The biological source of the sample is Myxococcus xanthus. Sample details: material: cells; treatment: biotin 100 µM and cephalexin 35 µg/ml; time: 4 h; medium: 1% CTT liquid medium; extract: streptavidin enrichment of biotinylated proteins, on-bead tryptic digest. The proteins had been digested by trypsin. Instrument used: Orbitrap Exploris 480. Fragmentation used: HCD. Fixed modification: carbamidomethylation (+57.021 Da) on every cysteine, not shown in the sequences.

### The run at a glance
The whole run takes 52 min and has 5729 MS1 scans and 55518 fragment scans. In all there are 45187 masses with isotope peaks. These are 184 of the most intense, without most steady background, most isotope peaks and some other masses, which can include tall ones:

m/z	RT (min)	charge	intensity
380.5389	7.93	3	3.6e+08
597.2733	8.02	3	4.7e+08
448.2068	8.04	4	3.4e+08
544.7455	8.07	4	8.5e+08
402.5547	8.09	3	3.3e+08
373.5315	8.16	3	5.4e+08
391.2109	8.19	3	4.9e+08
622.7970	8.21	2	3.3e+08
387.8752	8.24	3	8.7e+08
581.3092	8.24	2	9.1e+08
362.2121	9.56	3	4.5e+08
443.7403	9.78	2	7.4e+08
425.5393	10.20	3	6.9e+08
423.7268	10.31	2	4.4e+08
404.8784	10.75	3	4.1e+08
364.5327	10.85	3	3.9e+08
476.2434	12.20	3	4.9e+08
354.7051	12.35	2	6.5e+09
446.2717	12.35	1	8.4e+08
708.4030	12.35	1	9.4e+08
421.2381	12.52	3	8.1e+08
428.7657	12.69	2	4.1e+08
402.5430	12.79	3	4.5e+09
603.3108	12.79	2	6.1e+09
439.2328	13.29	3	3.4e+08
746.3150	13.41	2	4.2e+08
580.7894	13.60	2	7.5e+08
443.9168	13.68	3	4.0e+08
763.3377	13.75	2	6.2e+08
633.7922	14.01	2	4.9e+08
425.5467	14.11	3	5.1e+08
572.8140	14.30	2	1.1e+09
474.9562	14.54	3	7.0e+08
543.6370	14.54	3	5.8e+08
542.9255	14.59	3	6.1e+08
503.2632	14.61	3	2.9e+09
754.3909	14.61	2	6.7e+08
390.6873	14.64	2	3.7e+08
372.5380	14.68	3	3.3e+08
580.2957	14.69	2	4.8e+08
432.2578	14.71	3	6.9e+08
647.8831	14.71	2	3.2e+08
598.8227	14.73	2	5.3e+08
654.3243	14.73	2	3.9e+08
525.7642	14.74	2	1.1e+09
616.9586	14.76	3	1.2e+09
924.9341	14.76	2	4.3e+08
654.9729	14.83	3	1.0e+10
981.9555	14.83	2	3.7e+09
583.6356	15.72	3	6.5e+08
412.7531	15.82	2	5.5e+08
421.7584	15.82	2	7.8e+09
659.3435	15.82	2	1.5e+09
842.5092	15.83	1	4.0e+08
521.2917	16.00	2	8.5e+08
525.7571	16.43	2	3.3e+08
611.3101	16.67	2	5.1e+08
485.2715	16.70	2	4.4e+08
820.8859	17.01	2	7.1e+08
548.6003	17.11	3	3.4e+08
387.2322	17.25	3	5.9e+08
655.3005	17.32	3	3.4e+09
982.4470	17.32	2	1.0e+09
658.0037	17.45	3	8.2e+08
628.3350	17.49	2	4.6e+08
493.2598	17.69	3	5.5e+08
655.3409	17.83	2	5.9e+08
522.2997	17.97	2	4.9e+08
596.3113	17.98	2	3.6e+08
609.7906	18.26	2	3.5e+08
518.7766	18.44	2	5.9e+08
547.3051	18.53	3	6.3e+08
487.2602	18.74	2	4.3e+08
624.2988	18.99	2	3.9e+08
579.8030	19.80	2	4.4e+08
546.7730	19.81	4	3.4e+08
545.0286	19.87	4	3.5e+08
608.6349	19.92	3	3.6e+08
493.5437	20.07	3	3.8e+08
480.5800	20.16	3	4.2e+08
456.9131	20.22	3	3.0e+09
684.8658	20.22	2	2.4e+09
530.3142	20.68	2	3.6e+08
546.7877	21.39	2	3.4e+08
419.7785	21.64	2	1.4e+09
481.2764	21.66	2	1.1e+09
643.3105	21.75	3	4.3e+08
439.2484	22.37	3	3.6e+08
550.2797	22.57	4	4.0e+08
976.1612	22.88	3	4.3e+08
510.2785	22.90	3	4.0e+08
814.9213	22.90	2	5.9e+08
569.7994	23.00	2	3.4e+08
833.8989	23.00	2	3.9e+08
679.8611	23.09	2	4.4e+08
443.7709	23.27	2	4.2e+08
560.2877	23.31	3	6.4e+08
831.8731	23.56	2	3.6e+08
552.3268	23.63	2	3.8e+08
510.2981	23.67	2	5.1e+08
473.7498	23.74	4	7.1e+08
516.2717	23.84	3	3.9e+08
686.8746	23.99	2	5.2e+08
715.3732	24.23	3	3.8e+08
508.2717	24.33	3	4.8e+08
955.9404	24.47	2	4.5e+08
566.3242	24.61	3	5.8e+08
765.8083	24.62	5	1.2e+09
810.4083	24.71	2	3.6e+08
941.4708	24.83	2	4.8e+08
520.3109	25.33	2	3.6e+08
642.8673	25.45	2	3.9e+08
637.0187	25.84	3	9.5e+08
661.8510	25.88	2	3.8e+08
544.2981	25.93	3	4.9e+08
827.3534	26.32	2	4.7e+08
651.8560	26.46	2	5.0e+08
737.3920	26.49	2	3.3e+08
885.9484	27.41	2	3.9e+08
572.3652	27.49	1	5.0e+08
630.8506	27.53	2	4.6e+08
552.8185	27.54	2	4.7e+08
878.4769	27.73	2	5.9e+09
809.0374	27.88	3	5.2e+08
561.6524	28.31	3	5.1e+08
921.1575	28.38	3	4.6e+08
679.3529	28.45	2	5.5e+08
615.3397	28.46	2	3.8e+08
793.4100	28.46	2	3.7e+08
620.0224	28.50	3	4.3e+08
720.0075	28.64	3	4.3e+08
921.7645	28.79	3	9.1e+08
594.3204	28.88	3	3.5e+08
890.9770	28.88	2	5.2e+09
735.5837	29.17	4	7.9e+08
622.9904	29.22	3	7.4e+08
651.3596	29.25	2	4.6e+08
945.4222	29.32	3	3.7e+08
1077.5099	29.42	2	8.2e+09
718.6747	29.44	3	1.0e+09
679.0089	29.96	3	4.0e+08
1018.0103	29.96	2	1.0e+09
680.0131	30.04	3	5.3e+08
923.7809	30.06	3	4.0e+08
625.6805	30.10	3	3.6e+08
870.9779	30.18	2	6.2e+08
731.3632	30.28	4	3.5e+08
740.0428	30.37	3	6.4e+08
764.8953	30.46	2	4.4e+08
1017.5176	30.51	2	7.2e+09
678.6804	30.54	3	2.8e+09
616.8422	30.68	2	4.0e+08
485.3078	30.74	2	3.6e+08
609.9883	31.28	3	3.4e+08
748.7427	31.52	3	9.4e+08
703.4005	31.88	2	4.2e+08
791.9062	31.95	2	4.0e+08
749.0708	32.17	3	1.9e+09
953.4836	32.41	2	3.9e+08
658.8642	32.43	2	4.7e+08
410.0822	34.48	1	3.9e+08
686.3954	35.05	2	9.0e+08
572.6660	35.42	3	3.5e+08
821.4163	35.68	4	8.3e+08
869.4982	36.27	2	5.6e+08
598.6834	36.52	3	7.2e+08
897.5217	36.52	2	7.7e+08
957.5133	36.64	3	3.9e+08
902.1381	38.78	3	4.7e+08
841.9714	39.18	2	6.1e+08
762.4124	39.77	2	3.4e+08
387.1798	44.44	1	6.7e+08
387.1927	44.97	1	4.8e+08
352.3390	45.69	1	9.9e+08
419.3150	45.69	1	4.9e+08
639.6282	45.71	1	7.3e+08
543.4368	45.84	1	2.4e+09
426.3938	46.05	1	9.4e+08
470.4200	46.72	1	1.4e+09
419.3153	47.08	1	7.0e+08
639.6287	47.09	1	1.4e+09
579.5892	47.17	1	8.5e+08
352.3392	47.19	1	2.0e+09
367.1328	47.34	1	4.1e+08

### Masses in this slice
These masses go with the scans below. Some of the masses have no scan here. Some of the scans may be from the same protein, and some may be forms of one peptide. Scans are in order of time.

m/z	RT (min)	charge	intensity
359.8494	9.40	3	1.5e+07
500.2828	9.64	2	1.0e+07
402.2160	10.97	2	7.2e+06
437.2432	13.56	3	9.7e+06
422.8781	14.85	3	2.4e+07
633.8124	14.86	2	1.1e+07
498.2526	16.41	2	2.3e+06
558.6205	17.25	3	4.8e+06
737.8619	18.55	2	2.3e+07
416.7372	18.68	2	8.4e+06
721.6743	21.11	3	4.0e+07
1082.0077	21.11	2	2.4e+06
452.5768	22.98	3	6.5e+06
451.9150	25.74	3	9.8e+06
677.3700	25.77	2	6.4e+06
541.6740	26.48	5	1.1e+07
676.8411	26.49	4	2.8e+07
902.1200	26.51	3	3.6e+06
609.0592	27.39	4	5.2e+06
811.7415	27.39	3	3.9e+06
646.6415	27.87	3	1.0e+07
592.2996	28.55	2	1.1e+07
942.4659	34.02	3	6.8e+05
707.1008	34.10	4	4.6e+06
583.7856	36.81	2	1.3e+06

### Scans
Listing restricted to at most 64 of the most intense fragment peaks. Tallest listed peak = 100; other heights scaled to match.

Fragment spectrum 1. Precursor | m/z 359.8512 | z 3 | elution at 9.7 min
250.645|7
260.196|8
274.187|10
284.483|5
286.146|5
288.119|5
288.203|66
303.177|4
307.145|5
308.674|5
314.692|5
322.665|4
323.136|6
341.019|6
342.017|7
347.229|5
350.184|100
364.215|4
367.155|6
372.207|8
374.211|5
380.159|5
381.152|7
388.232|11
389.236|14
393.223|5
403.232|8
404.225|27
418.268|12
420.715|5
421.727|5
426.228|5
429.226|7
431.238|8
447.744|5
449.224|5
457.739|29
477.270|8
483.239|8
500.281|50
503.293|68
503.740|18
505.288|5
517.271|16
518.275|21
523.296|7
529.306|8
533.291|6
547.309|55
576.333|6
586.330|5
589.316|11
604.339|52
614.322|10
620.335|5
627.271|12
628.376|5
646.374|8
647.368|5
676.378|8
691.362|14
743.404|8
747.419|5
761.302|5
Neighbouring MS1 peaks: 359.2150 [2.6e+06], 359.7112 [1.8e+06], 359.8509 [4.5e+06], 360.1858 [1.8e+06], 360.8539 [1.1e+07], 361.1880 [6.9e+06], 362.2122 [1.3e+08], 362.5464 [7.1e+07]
Peak identities: 288.203: y2 | 403.232: y3 | 500.281: y4 | 250.645: y4^2 | 628.376: y5 | 314.692: y5^2 | 743.404: y6 | 372.207: y6^2 | 429.226: y7^2 | 457.739: y8^2 | 420.715: y7-NH3^2 | 449.224: y8-NH3^2 | 307.145: a3
Possible sequences:
  YGNDKPDLR (very likely, 90%)
From: Aspartate--tRNA(Asp/Asn) ligase (aspS, Q1D3C3)

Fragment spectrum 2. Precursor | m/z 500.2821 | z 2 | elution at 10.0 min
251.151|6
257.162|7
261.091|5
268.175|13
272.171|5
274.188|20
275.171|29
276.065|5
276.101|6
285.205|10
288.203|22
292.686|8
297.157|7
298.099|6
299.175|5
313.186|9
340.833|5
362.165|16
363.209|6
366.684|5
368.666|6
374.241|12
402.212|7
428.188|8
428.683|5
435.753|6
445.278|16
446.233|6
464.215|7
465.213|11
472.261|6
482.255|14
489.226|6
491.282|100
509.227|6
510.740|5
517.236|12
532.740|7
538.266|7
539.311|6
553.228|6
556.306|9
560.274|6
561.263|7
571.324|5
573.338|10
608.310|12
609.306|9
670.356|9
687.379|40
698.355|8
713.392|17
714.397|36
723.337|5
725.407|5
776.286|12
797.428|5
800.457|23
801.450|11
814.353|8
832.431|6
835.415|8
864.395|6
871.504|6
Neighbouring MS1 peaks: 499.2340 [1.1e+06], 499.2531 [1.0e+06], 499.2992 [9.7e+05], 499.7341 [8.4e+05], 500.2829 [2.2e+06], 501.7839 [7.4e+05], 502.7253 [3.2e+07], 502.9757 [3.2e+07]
Peak identities: 275.171: y3 | 374.241: y4 | 445.278: y5 | 573.338: y6 | 687.379: y7 | 800.457: y8 | 871.504: y9 | 313.186: b3 | 725.407: b7 | 257.162: y3-H2O | 556.306: y6-NH3 | 670.356: y7-NH3 | 538.266: b5-NH3 | 608.310: b6-H2O | 609.306: b6-NH3 | 491.282: parent-H2O^2
Possible sequences:
  QAINQAVGAK (near certain, 99%)
From: Aspartate--tRNA(Asp/Asn) ligase (aspS, Q1D3C3)

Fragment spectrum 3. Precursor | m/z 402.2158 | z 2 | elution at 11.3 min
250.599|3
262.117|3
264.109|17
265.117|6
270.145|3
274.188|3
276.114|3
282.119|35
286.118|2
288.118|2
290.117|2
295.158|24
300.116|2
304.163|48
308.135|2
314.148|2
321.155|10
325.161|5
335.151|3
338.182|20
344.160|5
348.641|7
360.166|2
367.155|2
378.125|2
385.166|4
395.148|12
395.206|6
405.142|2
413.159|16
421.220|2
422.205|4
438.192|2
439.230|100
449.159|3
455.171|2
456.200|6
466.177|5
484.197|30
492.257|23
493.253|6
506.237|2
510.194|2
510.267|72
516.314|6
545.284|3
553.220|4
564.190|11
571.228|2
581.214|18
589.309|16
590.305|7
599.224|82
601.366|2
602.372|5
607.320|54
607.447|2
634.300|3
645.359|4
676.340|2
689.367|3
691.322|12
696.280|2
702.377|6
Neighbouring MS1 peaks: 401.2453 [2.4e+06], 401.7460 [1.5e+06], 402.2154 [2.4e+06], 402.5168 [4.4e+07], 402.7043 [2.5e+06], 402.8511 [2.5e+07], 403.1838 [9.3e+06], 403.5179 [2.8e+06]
Peak identities: 274.188: y2 | 516.314: y4 | 645.359: y5 | 702.377: y6 | 288.118: b3
Possible sequences:
  TGEIEVR (toss-up, 50%)
  none of these (toss-up, 50%)
From: Aspartate--tRNA(Asp/Asn) ligase (aspS, Q1D3C3), if the peptide is right
Probable co-eluting peptide: GHSMADPATYR, charge 3, m/z 402.52; its peaks: 282.119: b3 | 338.182: y2 | 413.159: b4 | 439.230: y3 | 484.197: b5 | 510.267: y4 | 599.224: b6 | 607.320: y5 | 696.280: b7

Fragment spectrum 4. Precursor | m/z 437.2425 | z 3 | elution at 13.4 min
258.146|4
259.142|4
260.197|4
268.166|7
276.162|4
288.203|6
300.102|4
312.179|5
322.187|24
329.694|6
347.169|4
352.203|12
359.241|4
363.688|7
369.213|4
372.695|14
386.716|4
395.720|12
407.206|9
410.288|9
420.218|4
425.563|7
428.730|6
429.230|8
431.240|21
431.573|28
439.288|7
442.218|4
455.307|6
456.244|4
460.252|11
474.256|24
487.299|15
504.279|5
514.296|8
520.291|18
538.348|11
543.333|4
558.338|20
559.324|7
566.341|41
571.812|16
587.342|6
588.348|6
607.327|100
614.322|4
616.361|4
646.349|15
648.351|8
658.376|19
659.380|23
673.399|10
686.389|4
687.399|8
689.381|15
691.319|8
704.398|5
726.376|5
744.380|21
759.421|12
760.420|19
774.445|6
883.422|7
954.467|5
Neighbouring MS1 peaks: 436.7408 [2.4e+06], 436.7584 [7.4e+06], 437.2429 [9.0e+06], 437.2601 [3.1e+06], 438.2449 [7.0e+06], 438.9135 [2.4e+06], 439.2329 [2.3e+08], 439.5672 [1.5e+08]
Peak identities: 276.162: y2 | 407.206: y3 | 520.291: y4 | 607.327: y5 | 744.380: y6 | 372.695: y6^2 | 566.341: b5 | 352.203: b6^2 | 395.720: b7^2 | 259.142: y2-NH3 | 726.376: y6-H2O | 363.688: y6-H2O^2 | 386.716: b7-H2O^2 | 538.348: a5 | 431.240: parent-H2O^3 | 431.573: parent-NH3^3
Possible sequences:
  RAPLQHSLMTR (near certain, 99%)
From: Aspartate--tRNA(Asp/Asn) ligase (aspS, Q1D3C3)
Probable co-eluting peptide: ANMAQAIR, charge 2, m/z 437.73; its peaks: 288.203: y2 | 359.241: y3 | 487.299: y4 | 558.338: y5 | 689.381: y6

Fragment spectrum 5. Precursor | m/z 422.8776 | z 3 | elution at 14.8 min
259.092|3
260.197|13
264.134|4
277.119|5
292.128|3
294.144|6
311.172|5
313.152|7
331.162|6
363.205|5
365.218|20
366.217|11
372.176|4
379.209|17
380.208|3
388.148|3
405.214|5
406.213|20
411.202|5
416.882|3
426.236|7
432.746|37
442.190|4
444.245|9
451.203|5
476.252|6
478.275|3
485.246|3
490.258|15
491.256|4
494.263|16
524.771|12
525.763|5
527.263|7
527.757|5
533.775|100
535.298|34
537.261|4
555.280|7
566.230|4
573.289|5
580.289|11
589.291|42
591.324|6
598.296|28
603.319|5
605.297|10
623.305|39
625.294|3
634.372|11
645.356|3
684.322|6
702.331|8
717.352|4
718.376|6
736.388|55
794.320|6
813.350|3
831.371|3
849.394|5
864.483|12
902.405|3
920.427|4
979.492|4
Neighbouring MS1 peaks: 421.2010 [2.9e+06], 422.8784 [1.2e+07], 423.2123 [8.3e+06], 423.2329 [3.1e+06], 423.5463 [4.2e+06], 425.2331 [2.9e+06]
Peak identities: 365.218: y3 | 494.263: y4 | 623.305: y5 | 736.388: y6 | 864.483: y7 | 432.746: y7^2 | 490.258: y8^2 | 533.775: y9^2 | 598.296: y10^2 | 902.405: b8 | 476.252: y4-H2O | 605.297: y5-H2O | 718.376: y6-H2O | 524.771: y9-H2O^2 | 589.291: y10-H2O^2 | 259.092: internal EE | 277.119: internal EF | 313.152: internal SDK-H2O | 331.162: internal SDK | 372.176: internal LEE | 444.245: internal SDKL
Possible sequences:
  AESDKLEEFAK (near certain, 99%)
From: Aspartate--tRNA(Asp/Asn) ligase (aspS, Q1D3C3)

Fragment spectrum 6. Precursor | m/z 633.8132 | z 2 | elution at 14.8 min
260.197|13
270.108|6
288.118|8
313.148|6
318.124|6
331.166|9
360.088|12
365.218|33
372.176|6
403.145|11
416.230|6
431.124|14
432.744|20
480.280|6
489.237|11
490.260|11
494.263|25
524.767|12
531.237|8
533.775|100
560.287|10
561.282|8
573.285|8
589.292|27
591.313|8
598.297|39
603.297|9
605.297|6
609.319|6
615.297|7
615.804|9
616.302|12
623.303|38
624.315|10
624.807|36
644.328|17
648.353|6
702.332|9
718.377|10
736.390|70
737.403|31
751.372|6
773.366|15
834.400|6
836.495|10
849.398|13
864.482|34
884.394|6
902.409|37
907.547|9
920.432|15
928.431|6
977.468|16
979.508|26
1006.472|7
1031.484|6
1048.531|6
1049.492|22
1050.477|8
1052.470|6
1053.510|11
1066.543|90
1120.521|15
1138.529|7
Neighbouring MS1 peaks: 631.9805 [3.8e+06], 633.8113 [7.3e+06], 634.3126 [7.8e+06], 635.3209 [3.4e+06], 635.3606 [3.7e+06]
Same neutral mass as scan 5, at another charge and at about the same time. Recurring here: that scan's y4, y5, y6, y7, y7^2, y8^2, y9^2 and y10^2.
Peak identities: 365.218: y3 | 494.263: y4 | 623.303: y5 | 736.390: y6 | 864.482: y7 | 432.744: y7^2 | 979.508: y8 | 490.260: y8^2 | 1066.543: y9 | 533.775: y9^2 | 598.297: y10^2 | 288.118: b3 | 403.145: b4 | 531.237: b5 | 644.328: b6 | 773.366: b7 | 902.409: b8 | 1049.492: b9 | 1120.521: b10 | 605.297: y5-H2O | 718.377: y6-H2O | 1048.531: y9-H2O | 524.767: y9-H2O^2 | 589.292: y10-H2O^2 | 270.108: b3-H2O | 884.394: b8-H2O | 624.807: parent-H2O^2 | 372.176: internal LEE
Possible sequences:
  AESDKLEEFAK (near certain, 99%)
From: Aspartate--tRNA(Asp/Asn) ligase (aspS, Q1D3C3)

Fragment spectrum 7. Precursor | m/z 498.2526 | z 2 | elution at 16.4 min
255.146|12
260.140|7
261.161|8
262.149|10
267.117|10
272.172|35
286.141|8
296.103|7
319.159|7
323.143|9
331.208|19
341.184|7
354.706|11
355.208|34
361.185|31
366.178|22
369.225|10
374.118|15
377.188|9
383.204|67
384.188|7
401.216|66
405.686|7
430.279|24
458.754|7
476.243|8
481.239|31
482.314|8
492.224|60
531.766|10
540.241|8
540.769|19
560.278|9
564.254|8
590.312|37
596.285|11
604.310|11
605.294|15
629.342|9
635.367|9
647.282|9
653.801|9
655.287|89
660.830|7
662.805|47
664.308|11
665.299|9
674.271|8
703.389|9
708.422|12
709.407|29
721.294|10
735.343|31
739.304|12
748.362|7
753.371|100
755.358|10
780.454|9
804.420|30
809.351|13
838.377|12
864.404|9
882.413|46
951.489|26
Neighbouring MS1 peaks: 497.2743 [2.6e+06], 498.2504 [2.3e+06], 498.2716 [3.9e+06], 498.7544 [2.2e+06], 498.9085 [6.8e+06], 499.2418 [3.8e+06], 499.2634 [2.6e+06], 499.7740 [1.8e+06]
Peak identities: 331.208: y3 | 430.279: y4 | 590.312: y5 | 753.371: y6 | 377.188: y6^2 | 882.413: y7 | 665.299: b5 | 864.404: y7-H2O | 647.282: b5-H2O
Possible sequences:
  LEYCVGVR (near certain, 99%)
From: Aspartate--tRNA(Asp/Asn) ligase (aspS, Q1D3C3)
Probable co-eluting peptide: MKDGGYSVYMEGR, charge 3, m/z 498.22; its peaks: 260.140: b2 | 361.185: y3 | 492.224: y4 | 655.287: y5 | 739.304: b7 | 838.377: b8

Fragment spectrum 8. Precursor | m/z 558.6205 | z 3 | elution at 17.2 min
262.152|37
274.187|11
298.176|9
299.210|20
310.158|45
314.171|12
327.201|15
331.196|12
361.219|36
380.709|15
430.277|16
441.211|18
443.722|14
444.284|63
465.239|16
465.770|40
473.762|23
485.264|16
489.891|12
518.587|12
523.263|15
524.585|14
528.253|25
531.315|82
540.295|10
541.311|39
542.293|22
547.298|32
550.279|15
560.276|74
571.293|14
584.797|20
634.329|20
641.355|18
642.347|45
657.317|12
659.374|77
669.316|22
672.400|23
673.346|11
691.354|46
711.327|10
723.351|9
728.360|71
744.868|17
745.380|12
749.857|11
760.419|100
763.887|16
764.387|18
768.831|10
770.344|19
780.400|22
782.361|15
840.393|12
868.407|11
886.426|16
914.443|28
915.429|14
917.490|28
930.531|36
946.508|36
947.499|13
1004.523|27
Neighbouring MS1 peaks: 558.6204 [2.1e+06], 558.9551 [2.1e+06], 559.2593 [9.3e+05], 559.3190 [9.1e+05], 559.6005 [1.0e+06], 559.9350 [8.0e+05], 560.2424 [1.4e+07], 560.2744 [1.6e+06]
Peak identities: 444.284: y4 | 531.315: y5 | 659.374: y6 | 760.419: y7 | 380.709: y7^2 | 946.508: y8 | 473.762: y8^2 | 299.210: b3 | 485.264: b5 | 542.293: b6 | 728.360: b8 | 914.443: b9 | 764.387: b15^2 | 641.355: y6-H2O | 642.347: y6-NH3 | 465.239: y8-NH3^2 | 711.327: b8-NH3 | 298.176: internal SPL
Possible sequences:
  AKVADGGEWTQSPLSK (near certain, 99%)
From: Aspartate--tRNA(Asp/Asn) ligase (aspS, Q1D3C3)

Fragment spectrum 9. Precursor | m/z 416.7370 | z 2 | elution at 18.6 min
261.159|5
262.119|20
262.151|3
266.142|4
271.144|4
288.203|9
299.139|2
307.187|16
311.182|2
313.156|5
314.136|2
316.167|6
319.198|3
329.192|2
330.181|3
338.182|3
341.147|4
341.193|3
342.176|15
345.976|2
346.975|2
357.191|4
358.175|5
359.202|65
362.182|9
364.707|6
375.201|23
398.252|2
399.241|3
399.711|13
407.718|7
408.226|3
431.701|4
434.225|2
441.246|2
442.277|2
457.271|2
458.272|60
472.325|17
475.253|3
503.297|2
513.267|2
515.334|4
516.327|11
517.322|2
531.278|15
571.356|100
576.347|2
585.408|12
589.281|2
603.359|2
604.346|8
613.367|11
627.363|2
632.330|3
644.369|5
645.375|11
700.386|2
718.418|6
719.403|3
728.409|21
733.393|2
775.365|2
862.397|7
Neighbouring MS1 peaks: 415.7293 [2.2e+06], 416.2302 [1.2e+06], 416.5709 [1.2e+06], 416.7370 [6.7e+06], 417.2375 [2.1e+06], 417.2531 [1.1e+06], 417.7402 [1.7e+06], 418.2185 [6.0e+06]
Peak identities: 262.151: y2 | 359.202: y3 | 458.272: y4 | 571.356: y5 | 718.418: y6 | 262.119: b2 | 375.201: b3 | 341.193: y3-H2O | 342.176: y3-NH3 | 441.246: y4-NH3 | 357.191: b3-H2O | 358.175: b3-NH3 | 408.226: parent-NH3^2 | 261.159: internal FL
Possible sequences:
  NFLVPSR (near certain, 99%)
From: Aspartate--tRNA(Asp/Asn) ligase (aspS, Q1D3C3)

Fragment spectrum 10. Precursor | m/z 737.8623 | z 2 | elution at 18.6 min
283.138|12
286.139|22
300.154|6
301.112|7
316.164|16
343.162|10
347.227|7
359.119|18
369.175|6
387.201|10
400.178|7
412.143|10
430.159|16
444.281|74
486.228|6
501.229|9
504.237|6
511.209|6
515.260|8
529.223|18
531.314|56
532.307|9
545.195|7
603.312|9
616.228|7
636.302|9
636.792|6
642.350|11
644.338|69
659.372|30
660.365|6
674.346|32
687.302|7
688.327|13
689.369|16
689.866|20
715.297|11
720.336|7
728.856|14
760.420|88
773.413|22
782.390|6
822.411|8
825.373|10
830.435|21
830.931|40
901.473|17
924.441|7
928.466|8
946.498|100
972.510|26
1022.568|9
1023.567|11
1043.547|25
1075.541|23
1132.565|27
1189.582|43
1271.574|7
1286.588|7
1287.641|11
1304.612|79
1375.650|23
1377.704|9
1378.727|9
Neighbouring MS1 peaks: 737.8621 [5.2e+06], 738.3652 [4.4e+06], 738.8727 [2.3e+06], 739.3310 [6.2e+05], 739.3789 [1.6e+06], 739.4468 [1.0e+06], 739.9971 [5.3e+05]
Against scan 8, this peptide measures about 199.13 Da lighter. The peaks in common include scan 8's y4, y5, y6, y7 and y8. Shifted by that mass: scan 8's b5 to 286.139 (b3 here), b6 to 343.162 (b4 here), b8 to 529.223 (b6 here), b9 to 715.297 (b7 here).
Peak identities: 347.227: y3 | 444.281: y4 | 531.314: y5 | 659.372: y6 | 760.420: y7 | 946.498: y8 | 1075.541: y9 | 1132.565: y10 | 1189.582: y11 | 1304.612: y12 | 1375.650: y13 | 688.327: y13^2 | 286.139: b3 | 343.162: b4 | 400.178: b5 | 529.223: b6 | 715.297: b7 | 642.350: y6-NH3 | 1286.588: y12-H2O | 511.209: b6-H2O | 501.229: a6 | 728.856: parent-H2O^2 | 301.112: internal ADGG | 359.119: internal DGGE
Possible sequences:
  VADGGEWTQSPLSK (near certain, 99%)
From: Aspartate--tRNA(Asp/Asn) ligase (aspS, Q1D3C3)

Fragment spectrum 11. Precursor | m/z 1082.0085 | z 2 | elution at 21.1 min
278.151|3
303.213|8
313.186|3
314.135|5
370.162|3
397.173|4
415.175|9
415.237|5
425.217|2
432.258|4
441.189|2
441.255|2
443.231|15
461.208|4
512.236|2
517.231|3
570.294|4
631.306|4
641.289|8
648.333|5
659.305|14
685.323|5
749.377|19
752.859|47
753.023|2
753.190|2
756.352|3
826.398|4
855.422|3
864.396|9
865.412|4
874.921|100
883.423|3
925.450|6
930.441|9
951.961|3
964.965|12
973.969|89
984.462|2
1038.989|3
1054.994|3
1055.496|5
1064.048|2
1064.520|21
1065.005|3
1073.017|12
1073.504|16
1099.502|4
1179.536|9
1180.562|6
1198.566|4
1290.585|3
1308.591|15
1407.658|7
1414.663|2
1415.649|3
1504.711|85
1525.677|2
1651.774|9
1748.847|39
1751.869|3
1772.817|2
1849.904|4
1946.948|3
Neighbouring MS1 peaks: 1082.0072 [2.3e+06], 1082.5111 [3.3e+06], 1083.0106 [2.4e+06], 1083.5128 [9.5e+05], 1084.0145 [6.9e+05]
Peak identities: 303.213: y2 | 432.258: y3 | 648.333: y5 | 749.377: y6 | 864.396: y7 | 1064.520: y9 | 1179.536: y10 | 1308.591: y11 | 1407.658: y12 | 1504.711: y13 | 752.859: y13^2 | 1651.774: y14 | 826.398: y14^2 | 1748.847: y15 | 874.921: y15^2 | 1849.904: y16 | 925.450: y16^2 | 1946.948: y17 | 973.969: y17^2 | 314.135: b3 | 415.175: b4 | 512.236: b5 | 659.305: b6 | 756.352: b7 | 855.422: b8 | 984.462: b9 | 1099.502: b10 | 1414.663: b13 | 415.237: y3-NH3 | 631.306: y5-NH3 | 1290.585: y11-H2O | 964.965: y17-H2O^2 | 397.173: b4-H2O | 641.289: b6-H2O | 1073.017: parent-H2O^2 | 1073.504: parent-NH3^2 | 443.231: internal PTPF | 570.294: internal PFPVE | 685.323: internal PFPVED
Possible sequences:
  SEPTPFPVEDSIDTSEEKR (near certain, 99%)
From: Aspartate--tRNA(Asp/Asn) ligase (aspS, Q1D3C3)

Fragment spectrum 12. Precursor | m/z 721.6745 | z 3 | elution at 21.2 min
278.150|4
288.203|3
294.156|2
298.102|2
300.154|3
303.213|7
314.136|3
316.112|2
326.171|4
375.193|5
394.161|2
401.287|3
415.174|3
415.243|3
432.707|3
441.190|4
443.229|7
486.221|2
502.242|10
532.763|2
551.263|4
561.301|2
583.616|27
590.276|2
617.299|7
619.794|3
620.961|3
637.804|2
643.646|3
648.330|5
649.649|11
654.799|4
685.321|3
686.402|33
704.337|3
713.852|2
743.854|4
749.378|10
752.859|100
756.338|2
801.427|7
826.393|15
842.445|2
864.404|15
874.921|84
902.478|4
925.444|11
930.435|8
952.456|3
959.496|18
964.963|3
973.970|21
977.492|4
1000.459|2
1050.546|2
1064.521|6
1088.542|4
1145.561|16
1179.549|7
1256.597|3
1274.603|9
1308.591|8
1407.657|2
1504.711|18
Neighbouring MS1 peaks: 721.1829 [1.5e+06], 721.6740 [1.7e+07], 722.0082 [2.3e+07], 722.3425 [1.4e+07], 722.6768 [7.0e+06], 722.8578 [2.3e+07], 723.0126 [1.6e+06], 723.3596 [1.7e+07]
Same neutral mass as scan 11, at another charge and at about the same time. Shared peaks include that scan's y11, y12, y13, y13^2, y14^2, y15^2, y16^2 and y17^2.
Peak identities: 303.213: y2 | 561.301: y4 | 648.330: y5 | 749.378: y6 | 375.193: y6^2 | 864.404: y7 | 432.707: y7^2 | 977.492: y8 | 1064.521: y9 | 532.763: y9^2 | 1179.549: y10 | 590.276: y10^2 | 1308.591: y11 | 654.799: y11^2 | 1407.657: y12 | 704.337: y12^2 | 1504.711: y13 | 752.859: y13^2 | 826.393: y14^2 | 874.921: y15^2 | 925.444: y16^2 | 617.299: y16^3 | 973.970: y17^2 | 649.649: y17^3 | 314.136: b3 | 743.854: y13-H2O^2 | 964.963: y17-H2O^2 | 326.171: internal PVE | 443.229: internal PTPF | 685.321: internal PFPVED
Possible sequences:
  SEPTPFPVEDSIDTSEEKR (near certain, 99%)
From: Aspartate--tRNA(Asp/Asn) ligase (aspS, Q1D3C3)

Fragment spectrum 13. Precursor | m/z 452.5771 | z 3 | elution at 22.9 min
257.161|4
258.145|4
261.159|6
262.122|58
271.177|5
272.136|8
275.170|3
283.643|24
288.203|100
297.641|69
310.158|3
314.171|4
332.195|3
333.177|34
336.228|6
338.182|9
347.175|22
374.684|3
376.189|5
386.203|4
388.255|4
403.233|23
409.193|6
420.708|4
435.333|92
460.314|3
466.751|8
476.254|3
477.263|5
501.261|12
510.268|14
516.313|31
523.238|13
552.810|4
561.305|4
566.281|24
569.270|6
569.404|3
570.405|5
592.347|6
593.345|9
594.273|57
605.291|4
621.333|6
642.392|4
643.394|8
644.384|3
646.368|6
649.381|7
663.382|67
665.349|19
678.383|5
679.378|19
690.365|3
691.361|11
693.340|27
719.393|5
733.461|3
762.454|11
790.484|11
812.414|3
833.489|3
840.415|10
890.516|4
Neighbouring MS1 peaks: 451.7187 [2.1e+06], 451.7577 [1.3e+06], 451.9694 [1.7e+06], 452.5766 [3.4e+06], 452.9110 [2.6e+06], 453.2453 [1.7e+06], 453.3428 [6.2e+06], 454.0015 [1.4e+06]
Peak identities: 288.203: y2 | 403.233: y3 | 516.313: y4 | 663.382: y5 | 332.195: y5^2 | 762.454: y6 | 833.489: y7 | 890.516: y8 | 272.136: b2 | 409.193: b3 | 523.238: b5 | 262.122: b5^2 | 594.273: b6 | 297.641: b6^2 | 693.340: b7 | 347.175: b7^2 | 840.415: b8 | 420.708: b8^2 | 271.177: y2-NH3 | 386.203: y3-NH3 | 566.281: a6 | 665.349: a7 | 812.414: a8 | 261.159: internal FI | 376.189: internal FID
Possible sequences:
  RDHGGAVFIDLR (near certain, 99%)
From: Aspartate--tRNA(Asp/Asn) ligase (aspS, Q1D3C3)

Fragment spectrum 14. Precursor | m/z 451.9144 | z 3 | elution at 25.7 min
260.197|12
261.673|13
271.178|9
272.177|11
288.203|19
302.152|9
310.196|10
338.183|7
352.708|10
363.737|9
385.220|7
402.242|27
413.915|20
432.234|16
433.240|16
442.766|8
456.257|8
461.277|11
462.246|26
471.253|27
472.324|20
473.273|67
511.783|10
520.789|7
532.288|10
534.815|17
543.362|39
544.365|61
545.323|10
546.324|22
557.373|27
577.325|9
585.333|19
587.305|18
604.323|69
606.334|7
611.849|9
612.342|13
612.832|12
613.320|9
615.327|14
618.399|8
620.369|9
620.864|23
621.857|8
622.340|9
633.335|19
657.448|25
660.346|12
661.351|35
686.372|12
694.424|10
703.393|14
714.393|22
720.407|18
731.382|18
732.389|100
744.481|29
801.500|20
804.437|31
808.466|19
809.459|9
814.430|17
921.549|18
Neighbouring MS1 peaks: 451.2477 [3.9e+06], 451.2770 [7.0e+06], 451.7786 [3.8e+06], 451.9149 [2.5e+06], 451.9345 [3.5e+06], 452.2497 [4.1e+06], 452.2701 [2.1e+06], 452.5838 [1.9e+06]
Peak identities: 288.203: y2 | 402.242: y3 | 604.323: y5 | 703.393: y6 | 804.437: y7 | 471.253: y8^2 | 520.789: y9^2 | 577.325: y10^2 | 271.178: y2-NH3 | 385.220: y3-NH3 | 456.257: y4-NH3 | 686.372: y6-NH3 | 462.246: y8-H2O^2 | 511.783: y9-H2O^2 | 532.288: b5-H2O | 633.335: b6-H2O | 302.152: internal VMA | 338.183: internal VHT
Possible sequences:
  EALVHTVMANLR (near certain, 99%)
From: Aspartate--tRNA(Asp/Asn) ligase (aspS, Q1D3C3)

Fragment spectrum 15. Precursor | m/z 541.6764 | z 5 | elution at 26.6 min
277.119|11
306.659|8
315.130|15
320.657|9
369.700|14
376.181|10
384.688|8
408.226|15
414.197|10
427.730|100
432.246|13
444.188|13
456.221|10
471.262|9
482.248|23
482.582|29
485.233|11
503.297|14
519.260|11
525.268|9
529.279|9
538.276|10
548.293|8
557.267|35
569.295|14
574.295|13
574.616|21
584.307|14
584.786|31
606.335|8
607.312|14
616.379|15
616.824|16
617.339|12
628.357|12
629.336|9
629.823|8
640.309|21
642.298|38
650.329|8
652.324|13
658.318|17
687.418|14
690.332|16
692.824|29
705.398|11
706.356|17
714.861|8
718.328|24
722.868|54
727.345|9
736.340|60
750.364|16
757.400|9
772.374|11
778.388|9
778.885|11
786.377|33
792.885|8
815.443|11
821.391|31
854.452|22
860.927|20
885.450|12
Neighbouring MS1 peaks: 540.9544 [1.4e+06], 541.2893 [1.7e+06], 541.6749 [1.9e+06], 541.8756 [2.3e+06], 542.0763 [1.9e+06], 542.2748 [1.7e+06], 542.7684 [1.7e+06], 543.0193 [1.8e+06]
Peak identities: 503.297: y5 | 616.379: y6 | 687.418: y7 | 548.293: y11^2 | 616.824: y12^2 | 722.868: y14^2 | 482.248: y14^3 | 525.268: y15^3 | 860.927: y16^2 | 574.295: y16^3 | 607.312: y17^3 | 444.188: b4 | 557.267: b5 | 658.318: b6 | 786.377: b7 | 885.450: b8 | 778.388: y15-H2O^2 | 778.885: y15-NH3^2 | 640.309: b6-H2O | 320.657: b6-H2O^2 | 384.688: b7-H2O^2 | 529.279: a5 | 538.276: parent-NH3^5 | 482.582: y14^3 M+1
Possible sequences:
  DRDGLTQVVFEPDHAEAHALAGSLR (near certain, 99%)
From: Aspartate--tRNA(Asp/Asn) ligase (aspS, Q1D3C3)

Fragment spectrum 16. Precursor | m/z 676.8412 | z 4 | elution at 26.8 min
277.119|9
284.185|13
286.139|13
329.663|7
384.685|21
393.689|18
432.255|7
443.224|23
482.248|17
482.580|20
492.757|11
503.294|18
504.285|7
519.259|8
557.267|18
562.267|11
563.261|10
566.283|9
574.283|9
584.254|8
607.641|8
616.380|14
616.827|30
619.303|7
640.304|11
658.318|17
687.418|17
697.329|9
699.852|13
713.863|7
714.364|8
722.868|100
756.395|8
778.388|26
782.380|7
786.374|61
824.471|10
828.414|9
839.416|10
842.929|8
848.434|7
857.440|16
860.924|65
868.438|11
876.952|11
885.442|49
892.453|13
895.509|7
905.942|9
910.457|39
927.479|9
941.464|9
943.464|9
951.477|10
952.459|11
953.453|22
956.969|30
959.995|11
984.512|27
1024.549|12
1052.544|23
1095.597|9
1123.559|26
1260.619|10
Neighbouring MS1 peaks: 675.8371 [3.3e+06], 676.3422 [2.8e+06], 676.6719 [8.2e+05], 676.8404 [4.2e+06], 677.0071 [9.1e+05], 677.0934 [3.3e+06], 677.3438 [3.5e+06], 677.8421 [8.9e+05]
The same neutral mass as scan 15, in a different charge state and at about the same time. The peaks in common include scan 15's y5, y6, y7, y12^2, y14^2, y14^3, y16^2 and y16^3.
Peak identities: 432.255: y4 | 503.294: y5 | 616.380: y6 | 687.418: y7 | 824.471: y8 | 895.509: y9 | 1024.549: y10 | 1095.597: y11 | 616.827: y12^2 | 722.868: y14^2 | 482.248: y14^3 | 860.924: y16^2 | 574.283: y16^3 | 910.457: y17^2 | 959.995: y18^2 | 557.267: b5 | 658.318: b6 | 329.663: b6^2 | 786.374: b7 | 393.689: b7^2 | 885.442: b8 | 443.224: b8^2 | 984.512: b9 | 492.757: b9^2 | 1260.619: b11 | 713.863: y14-H2O^2 | 778.388: y15-H2O^2 | 951.477: y18-NH3^2 | 640.304: b6-H2O | 384.685: b7-H2O^2 | 277.119: internal FE | 286.139: internal DGL | 482.580: y14^3 M+1 | 714.364: y14-H2O^2 M+1
Possible sequences:
  DRDGLTQVVFEPDHAEAHALAGSLR (near certain, 99%)
From: Aspartate--tRNA(Asp/Asn) ligase (aspS, Q1D3C3)

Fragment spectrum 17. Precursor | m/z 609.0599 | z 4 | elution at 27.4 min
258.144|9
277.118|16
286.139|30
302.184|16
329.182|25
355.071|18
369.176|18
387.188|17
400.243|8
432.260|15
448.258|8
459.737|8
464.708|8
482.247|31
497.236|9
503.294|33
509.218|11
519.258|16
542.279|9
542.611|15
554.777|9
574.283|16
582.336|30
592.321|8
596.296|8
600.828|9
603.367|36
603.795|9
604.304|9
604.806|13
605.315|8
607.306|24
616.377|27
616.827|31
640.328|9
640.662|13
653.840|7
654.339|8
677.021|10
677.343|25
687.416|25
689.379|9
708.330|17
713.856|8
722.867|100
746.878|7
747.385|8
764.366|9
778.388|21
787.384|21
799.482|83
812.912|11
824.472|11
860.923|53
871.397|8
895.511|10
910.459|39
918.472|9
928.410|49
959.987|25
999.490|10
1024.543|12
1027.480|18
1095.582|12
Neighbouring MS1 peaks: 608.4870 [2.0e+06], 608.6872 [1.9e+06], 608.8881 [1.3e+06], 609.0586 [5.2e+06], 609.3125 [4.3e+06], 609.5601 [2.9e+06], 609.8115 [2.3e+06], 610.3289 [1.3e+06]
Relative to scan 16, the neutral mass is about 271.13 Da lighter. The peaks in common include scan 16's y11, y12^2, y14^2, y14^3, y16^2, y16^3, y17^2 and y18^2. Moved by the same mass: that scan's b5 to 286.139 (b3 here), b6 to 387.188 (b4 here).
Peak identities: 432.260: y4 | 503.294: y5 | 616.377: y6 | 687.416: y7 | 824.472: y8 | 895.511: y9 | 448.258: y9^2 | 1024.543: y10 | 1095.582: y11 | 616.827: y12^2 | 722.867: y14^2 | 482.247: y14^3 | 787.384: y15^2 | 860.923: y16^2 | 574.283: y16^3 | 910.459: y17^2 | 607.306: y17^3 | 959.987: y18^2 | 640.328: y18^3 | 286.139: b3 | 387.188: b4 | 713.856: y14-H2O^2 | 778.388: y15-H2O^2 | 369.176: b4-H2O | 497.236: b5-H2O | 596.296: b6-H2O | 258.144: a3 | 604.806: parent-NH3^4 | 277.118: internal FE | 329.182: internal TQV | 640.662: y18^3 M+1
Possible sequences:
  DGLTQVVFEPDHAEAHALAGSLR (near certain, 99%)
From: Aspartate--tRNA(Asp/Asn) ligase (aspS, Q1D3C3)

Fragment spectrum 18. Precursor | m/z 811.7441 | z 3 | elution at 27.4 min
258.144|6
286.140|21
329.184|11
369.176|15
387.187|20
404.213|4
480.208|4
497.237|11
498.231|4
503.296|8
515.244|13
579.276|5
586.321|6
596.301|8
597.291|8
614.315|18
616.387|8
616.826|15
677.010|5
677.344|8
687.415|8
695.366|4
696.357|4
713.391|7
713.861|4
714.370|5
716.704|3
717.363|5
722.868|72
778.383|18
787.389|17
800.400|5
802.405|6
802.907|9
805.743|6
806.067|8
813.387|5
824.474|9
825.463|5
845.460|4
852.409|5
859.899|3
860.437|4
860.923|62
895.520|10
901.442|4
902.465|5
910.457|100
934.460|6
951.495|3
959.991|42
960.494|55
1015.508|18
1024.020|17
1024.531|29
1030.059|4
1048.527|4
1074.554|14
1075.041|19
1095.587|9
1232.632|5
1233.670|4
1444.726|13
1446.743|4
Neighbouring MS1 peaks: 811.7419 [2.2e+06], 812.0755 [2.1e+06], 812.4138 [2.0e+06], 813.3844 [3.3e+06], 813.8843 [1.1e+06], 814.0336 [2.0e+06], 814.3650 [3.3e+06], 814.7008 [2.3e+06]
The same neutral mass as scan 17, in a different charge state and at about the same time. Shared peaks include scan 17's y9, y11, y12^2, y14^2, y15^2, y16^2, y17^2 and y18^2.
Peak identities: 503.296: y5 | 687.415: y7 | 824.474: y8 | 895.520: y9 | 1095.587: y11 | 616.826: y12^2 | 1444.726: y14 | 722.868: y14^2 | 787.389: y15^2 | 860.923: y16^2 | 910.457: y17^2 | 959.991: y18^2 | 1024.020: y19^2 | 1074.554: y20^2 | 286.140: b3 | 387.187: b4 | 515.244: b5 | 614.315: b6 | 713.861: y14-H2O^2 | 778.383: y15-H2O^2 | 852.409: y16-NH3^2 | 1015.508: y19-NH3^2 | 369.176: b4-H2O | 497.237: b5-H2O | 596.301: b6-H2O | 597.291: b6-NH3 | 695.366: b7-H2O | 696.357: b7-NH3 | 258.144: a3 | 586.321: a6 | 805.743: parent-H2O^3 | 806.067: parent-NH3^3 | 329.184: internal TQV | 960.494: y18^2 M+1
Possible sequences:
  DGLTQVVFEPDHAEAHALAGSLR (near certain, 99%)
From: Aspartate--tRNA(Asp/Asn) ligase (aspS, Q1D3C3)

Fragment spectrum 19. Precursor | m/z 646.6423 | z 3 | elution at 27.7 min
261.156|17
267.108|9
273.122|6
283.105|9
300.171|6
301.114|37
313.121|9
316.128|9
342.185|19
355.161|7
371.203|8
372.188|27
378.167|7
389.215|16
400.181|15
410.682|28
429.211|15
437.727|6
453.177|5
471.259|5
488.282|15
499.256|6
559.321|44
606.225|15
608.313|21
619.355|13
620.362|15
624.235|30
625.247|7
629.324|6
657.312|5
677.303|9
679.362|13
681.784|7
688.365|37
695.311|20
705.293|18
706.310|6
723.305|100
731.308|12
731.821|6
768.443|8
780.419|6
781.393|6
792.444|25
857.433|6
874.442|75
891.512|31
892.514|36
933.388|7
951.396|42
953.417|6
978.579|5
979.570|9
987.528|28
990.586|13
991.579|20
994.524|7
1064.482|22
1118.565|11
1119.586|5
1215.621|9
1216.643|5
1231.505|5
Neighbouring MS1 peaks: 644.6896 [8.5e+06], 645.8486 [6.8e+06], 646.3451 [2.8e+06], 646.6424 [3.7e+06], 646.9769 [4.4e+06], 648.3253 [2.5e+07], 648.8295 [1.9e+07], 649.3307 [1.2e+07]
Peak identities: 261.156: y2 | 389.215: y3 | 488.282: y4 | 559.321: y5 | 688.365: y6 | 874.442: y7 | 437.727: y7^2 | 987.528: y8 | 1118.565: y9 | 1215.621: y10 | 608.313: y10^2 | 267.108: b2 | 453.177: b4 | 624.235: b7 | 723.305: b8 | 410.682: b9^2 | 951.396: b10 | 1064.482: b11 | 371.203: y3-H2O | 372.188: y3-NH3 | 471.259: y4-NH3 | 429.211: y7-NH3^2 | 606.225: b7-H2O | 705.293: b8-H2O | 933.388: b10-H2O | 695.311: a8 | 300.171: internal IW | 301.114: internal GEGG | 316.128: internal WE | 342.185: internal PMI
Possible sequences:
  EHGEGGGVPMIWEAVQNK (near certain, 99%)
From: Aspartate--tRNA(Asp/Asn) ligase (aspS, Q1D3C3)

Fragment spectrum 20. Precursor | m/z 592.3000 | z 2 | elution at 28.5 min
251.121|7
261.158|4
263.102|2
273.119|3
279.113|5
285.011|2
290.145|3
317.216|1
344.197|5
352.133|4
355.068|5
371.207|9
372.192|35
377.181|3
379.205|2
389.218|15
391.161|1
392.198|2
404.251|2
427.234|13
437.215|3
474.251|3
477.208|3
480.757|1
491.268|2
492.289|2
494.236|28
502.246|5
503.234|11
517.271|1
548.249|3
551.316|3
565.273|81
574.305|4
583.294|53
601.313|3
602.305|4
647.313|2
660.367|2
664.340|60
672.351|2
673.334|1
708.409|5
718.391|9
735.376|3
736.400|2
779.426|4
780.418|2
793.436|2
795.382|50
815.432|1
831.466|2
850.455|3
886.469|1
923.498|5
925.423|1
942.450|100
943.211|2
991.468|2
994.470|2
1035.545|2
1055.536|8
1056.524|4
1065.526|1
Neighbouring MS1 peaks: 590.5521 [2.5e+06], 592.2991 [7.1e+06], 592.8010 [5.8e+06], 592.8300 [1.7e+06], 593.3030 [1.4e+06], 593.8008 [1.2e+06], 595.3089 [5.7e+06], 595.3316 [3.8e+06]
Peak identities: 290.145: y2 | 437.215: y3 | 494.236: y4 | 565.273: y5 | 664.340: y6 | 795.382: y7 | 942.450: y8 | 1055.536: y9 | 389.218: b3 | 273.119: y2-NH3 | 477.208: y4-NH3 | 548.249: y5-NH3 | 647.313: y6-NH3 | 925.423: y8-NH3 | 371.207: b3-H2O | 372.192: b3-NH3 | 502.246: b4-H2O | 503.234: b4-NH3 | 601.313: b5-H2O | 602.305: b5-NH3 | 672.351: b6-H2O | 673.334: b6-NH3 | 991.468: b9-H2O | 583.294: parent-H2O^2 | 261.158: internal LF | 263.102: internal FD | 391.161: internal AGFD | 392.198: internal LFM | 491.268: internal LFMV
Possible sequences:
  QLFMVAGFDR (near certain, 99%)
From: Aspartate--tRNA(Asp/Asn) ligase (aspS, Q1D3C3)

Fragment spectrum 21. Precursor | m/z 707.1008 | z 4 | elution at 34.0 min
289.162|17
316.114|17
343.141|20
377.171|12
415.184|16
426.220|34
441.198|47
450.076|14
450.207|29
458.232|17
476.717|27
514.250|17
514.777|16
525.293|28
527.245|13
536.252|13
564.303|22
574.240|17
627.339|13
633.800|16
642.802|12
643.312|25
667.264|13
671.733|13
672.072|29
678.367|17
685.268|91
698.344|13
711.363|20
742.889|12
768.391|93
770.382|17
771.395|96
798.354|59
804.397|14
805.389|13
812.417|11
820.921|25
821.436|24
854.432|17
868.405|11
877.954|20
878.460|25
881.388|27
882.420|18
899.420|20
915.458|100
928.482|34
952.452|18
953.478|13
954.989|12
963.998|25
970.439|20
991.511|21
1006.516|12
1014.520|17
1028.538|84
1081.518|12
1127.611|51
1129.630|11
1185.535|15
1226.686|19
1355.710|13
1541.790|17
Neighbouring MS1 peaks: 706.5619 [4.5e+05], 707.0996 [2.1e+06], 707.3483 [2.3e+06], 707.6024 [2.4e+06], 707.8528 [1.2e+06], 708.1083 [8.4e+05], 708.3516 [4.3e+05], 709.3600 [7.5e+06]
Peak identities: 289.162: y2 | 426.220: y3 | 525.293: y4 | 711.363: y5 | 768.391: y6 | 915.458: y7 | 458.232: y7^2 | 1028.538: y8 | 514.777: y8^2 | 1127.611: y9 | 564.303: y9^2 | 1226.686: y10 | 1355.710: y11 | 678.367: y11^2 | 742.889: y12^2 | 1541.790: y13 | 771.395: y13^2 | 820.921: y14^2 | 877.954: y15^2 | 928.482: y16^2 | 963.998: y17^2 | 1014.520: y18^2 | 685.268: b6 | 343.141: b6^2 | 798.354: b7 | 899.420: b8 | 450.207: b8^2 | 970.439: b9 | 536.252: b10^2 | 1185.535: b11 | 642.802: b12^2 | 812.417: y14-NH3^2 | 954.989: y17-H2O^2 | 667.264: b6-H2O | 881.388: b8-H2O | 441.198: b8-H2O^2 | 476.717: b9-H2O^2 | 527.245: b10-H2O^2 | 633.800: b12-H2O^2 | 316.114: internal GEE | 415.184: internal VGEE | 878.460: y15^2 M+1
Possible sequences:
  THTCGQLTATNVGEEVVLFGWVHNR (near certain, 99%)
From: Aspartate--tRNA(Asp/Asn) ligase (aspS, Q1D3C3)

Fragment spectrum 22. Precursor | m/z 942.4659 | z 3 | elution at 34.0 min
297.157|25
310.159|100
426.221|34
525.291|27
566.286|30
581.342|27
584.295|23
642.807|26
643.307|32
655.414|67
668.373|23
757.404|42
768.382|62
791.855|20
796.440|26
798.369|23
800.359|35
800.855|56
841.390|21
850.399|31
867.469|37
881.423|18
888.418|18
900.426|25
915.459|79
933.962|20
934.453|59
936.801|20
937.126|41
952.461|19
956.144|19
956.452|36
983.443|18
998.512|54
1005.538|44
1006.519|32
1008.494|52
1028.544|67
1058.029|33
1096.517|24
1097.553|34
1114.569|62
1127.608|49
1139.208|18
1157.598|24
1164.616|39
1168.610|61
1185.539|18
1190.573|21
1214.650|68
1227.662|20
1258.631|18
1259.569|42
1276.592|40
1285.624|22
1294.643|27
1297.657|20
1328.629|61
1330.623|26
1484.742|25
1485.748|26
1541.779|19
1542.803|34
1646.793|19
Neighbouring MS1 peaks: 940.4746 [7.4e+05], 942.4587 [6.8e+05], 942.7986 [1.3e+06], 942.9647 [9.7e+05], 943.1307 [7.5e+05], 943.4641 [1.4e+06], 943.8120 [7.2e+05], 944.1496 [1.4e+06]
Same neutral mass as scan 21, in a different charge state and at about the same time. The peaks in common include scan 21's b12^2, y3, y4, y6, y7, y8, y9 and y13.
Peak identities: 426.221: y3 | 525.291: y4 | 768.382: y6 | 915.459: y7 | 1028.544: y8 | 1127.608: y9 | 1484.742: y12 | 1541.779: y13 | 798.369: b7 | 1185.539: b11 | 642.807: b12^2 | 800.359: b15^2 | 1058.029: b20^2 | 1285.624: y23-NH3^2 | 791.855: b15-NH3^2 | 841.390: b16-NH3^2 | 936.801: parent-NH3^3 | 643.307: b12^2 M+1 | 800.855: b15^2 M+1 | 1485.748: y12 M+1
Possible sequences:
  THTCGQLTATNVGEEVVLFGWVHNR (near certain, 99%)
From: Aspartate--tRNA(Asp/Asn) ligase (aspS, Q1D3C3)

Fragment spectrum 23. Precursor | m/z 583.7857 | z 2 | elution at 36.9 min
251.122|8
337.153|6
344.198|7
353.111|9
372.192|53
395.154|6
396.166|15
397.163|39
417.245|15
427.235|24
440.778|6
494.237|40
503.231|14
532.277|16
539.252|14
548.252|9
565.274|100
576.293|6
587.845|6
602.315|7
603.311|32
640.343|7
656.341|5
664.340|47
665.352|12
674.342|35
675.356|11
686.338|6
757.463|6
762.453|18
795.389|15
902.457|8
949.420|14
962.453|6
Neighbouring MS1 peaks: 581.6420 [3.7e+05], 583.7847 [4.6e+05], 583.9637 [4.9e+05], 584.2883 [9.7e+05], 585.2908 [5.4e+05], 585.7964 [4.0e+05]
Against scan 20, this peptide measures about 17.03 Da lighter. Shared peaks include that scan's y4, y5, y6 and y7. Shifted by that mass: that scan's b3 to 372.192.
Peak identities: 494.237: y4 | 565.274: y5 | 664.340: y6 | 795.389: y7 | 372.192: b3 | 503.231: b4 | 548.252: y5-NH3 | 344.198: a3
Possible sequences:
  [Gln->pyro-Glu]-QLFMVAGFDR (very likely, 90%)
From: Aspartate--tRNA(Asp/Asn) ligase (aspS, Q1D3C3)

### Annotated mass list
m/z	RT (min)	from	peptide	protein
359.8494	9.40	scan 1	YGNDKPDLR	aspS
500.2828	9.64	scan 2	QAINQAVGAK	aspS
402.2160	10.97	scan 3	TGEIEVR (uncertain)	aspS, if the peptide is right
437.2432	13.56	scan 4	RAPLQHSLMTR	aspS
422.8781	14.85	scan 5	AESDKLEEFAK	aspS
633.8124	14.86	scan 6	AESDKLEEFAK	aspS
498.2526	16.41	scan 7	LEYCVGVR	aspS
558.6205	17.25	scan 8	AKVADGGEWTQSPLSK	aspS
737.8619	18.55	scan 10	VADGGEWTQSPLSK	aspS
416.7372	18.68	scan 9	NFLVPSR	aspS
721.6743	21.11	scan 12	SEPTPFPVEDSIDTSEEKR	aspS
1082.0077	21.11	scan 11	SEPTPFPVEDSIDTSEEKR	aspS
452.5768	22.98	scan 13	RDHGGAVFIDLR	aspS
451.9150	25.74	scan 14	EALVHTVMANLR	aspS
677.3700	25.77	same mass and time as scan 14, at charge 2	EALVHTVMANLR	aspS
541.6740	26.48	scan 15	DRDGLTQVVFEPDHAEAHALAGSLR	aspS
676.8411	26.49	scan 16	DRDGLTQVVFEPDHAEAHALAGSLR	aspS
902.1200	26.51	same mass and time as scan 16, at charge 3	DRDGLTQVVFEPDHAEAHALAGSLR	aspS
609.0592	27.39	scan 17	DGLTQVVFEPDHAEAHALAGSLR	aspS
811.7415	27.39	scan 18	DGLTQVVFEPDHAEAHALAGSLR	aspS
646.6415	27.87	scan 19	EHGEGGGVPMIWEAVQNK	aspS
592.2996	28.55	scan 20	QLFMVAGFDR	aspS
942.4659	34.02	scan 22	THTCGQLTATNVGEEVVLFGWVHNR	aspS
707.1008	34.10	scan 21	THTCGQLTATNVGEEVVLFGWVHNR	aspS
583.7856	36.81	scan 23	[Gln->pyro-Glu]-QLFMVAGFDR	aspS

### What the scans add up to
- Scans 1, 2, 4, 5, 6, 7, 8, 9, 10, 11, 12, 13, 14, 15, 16, 17, 18, 19, 20, 21, 22 and 23: 16 peptides of Aspartate--tRNA(Asp/Asn) ligase (aspS, Q1D3C3). These scans cover residues 12-81, 113-131, 141-151, 185-191, 209-218, 290-298, 312-329, 346-356, 366-381, 389-398 and 410-421 of its 606 residues. Scan 3 may belong here too.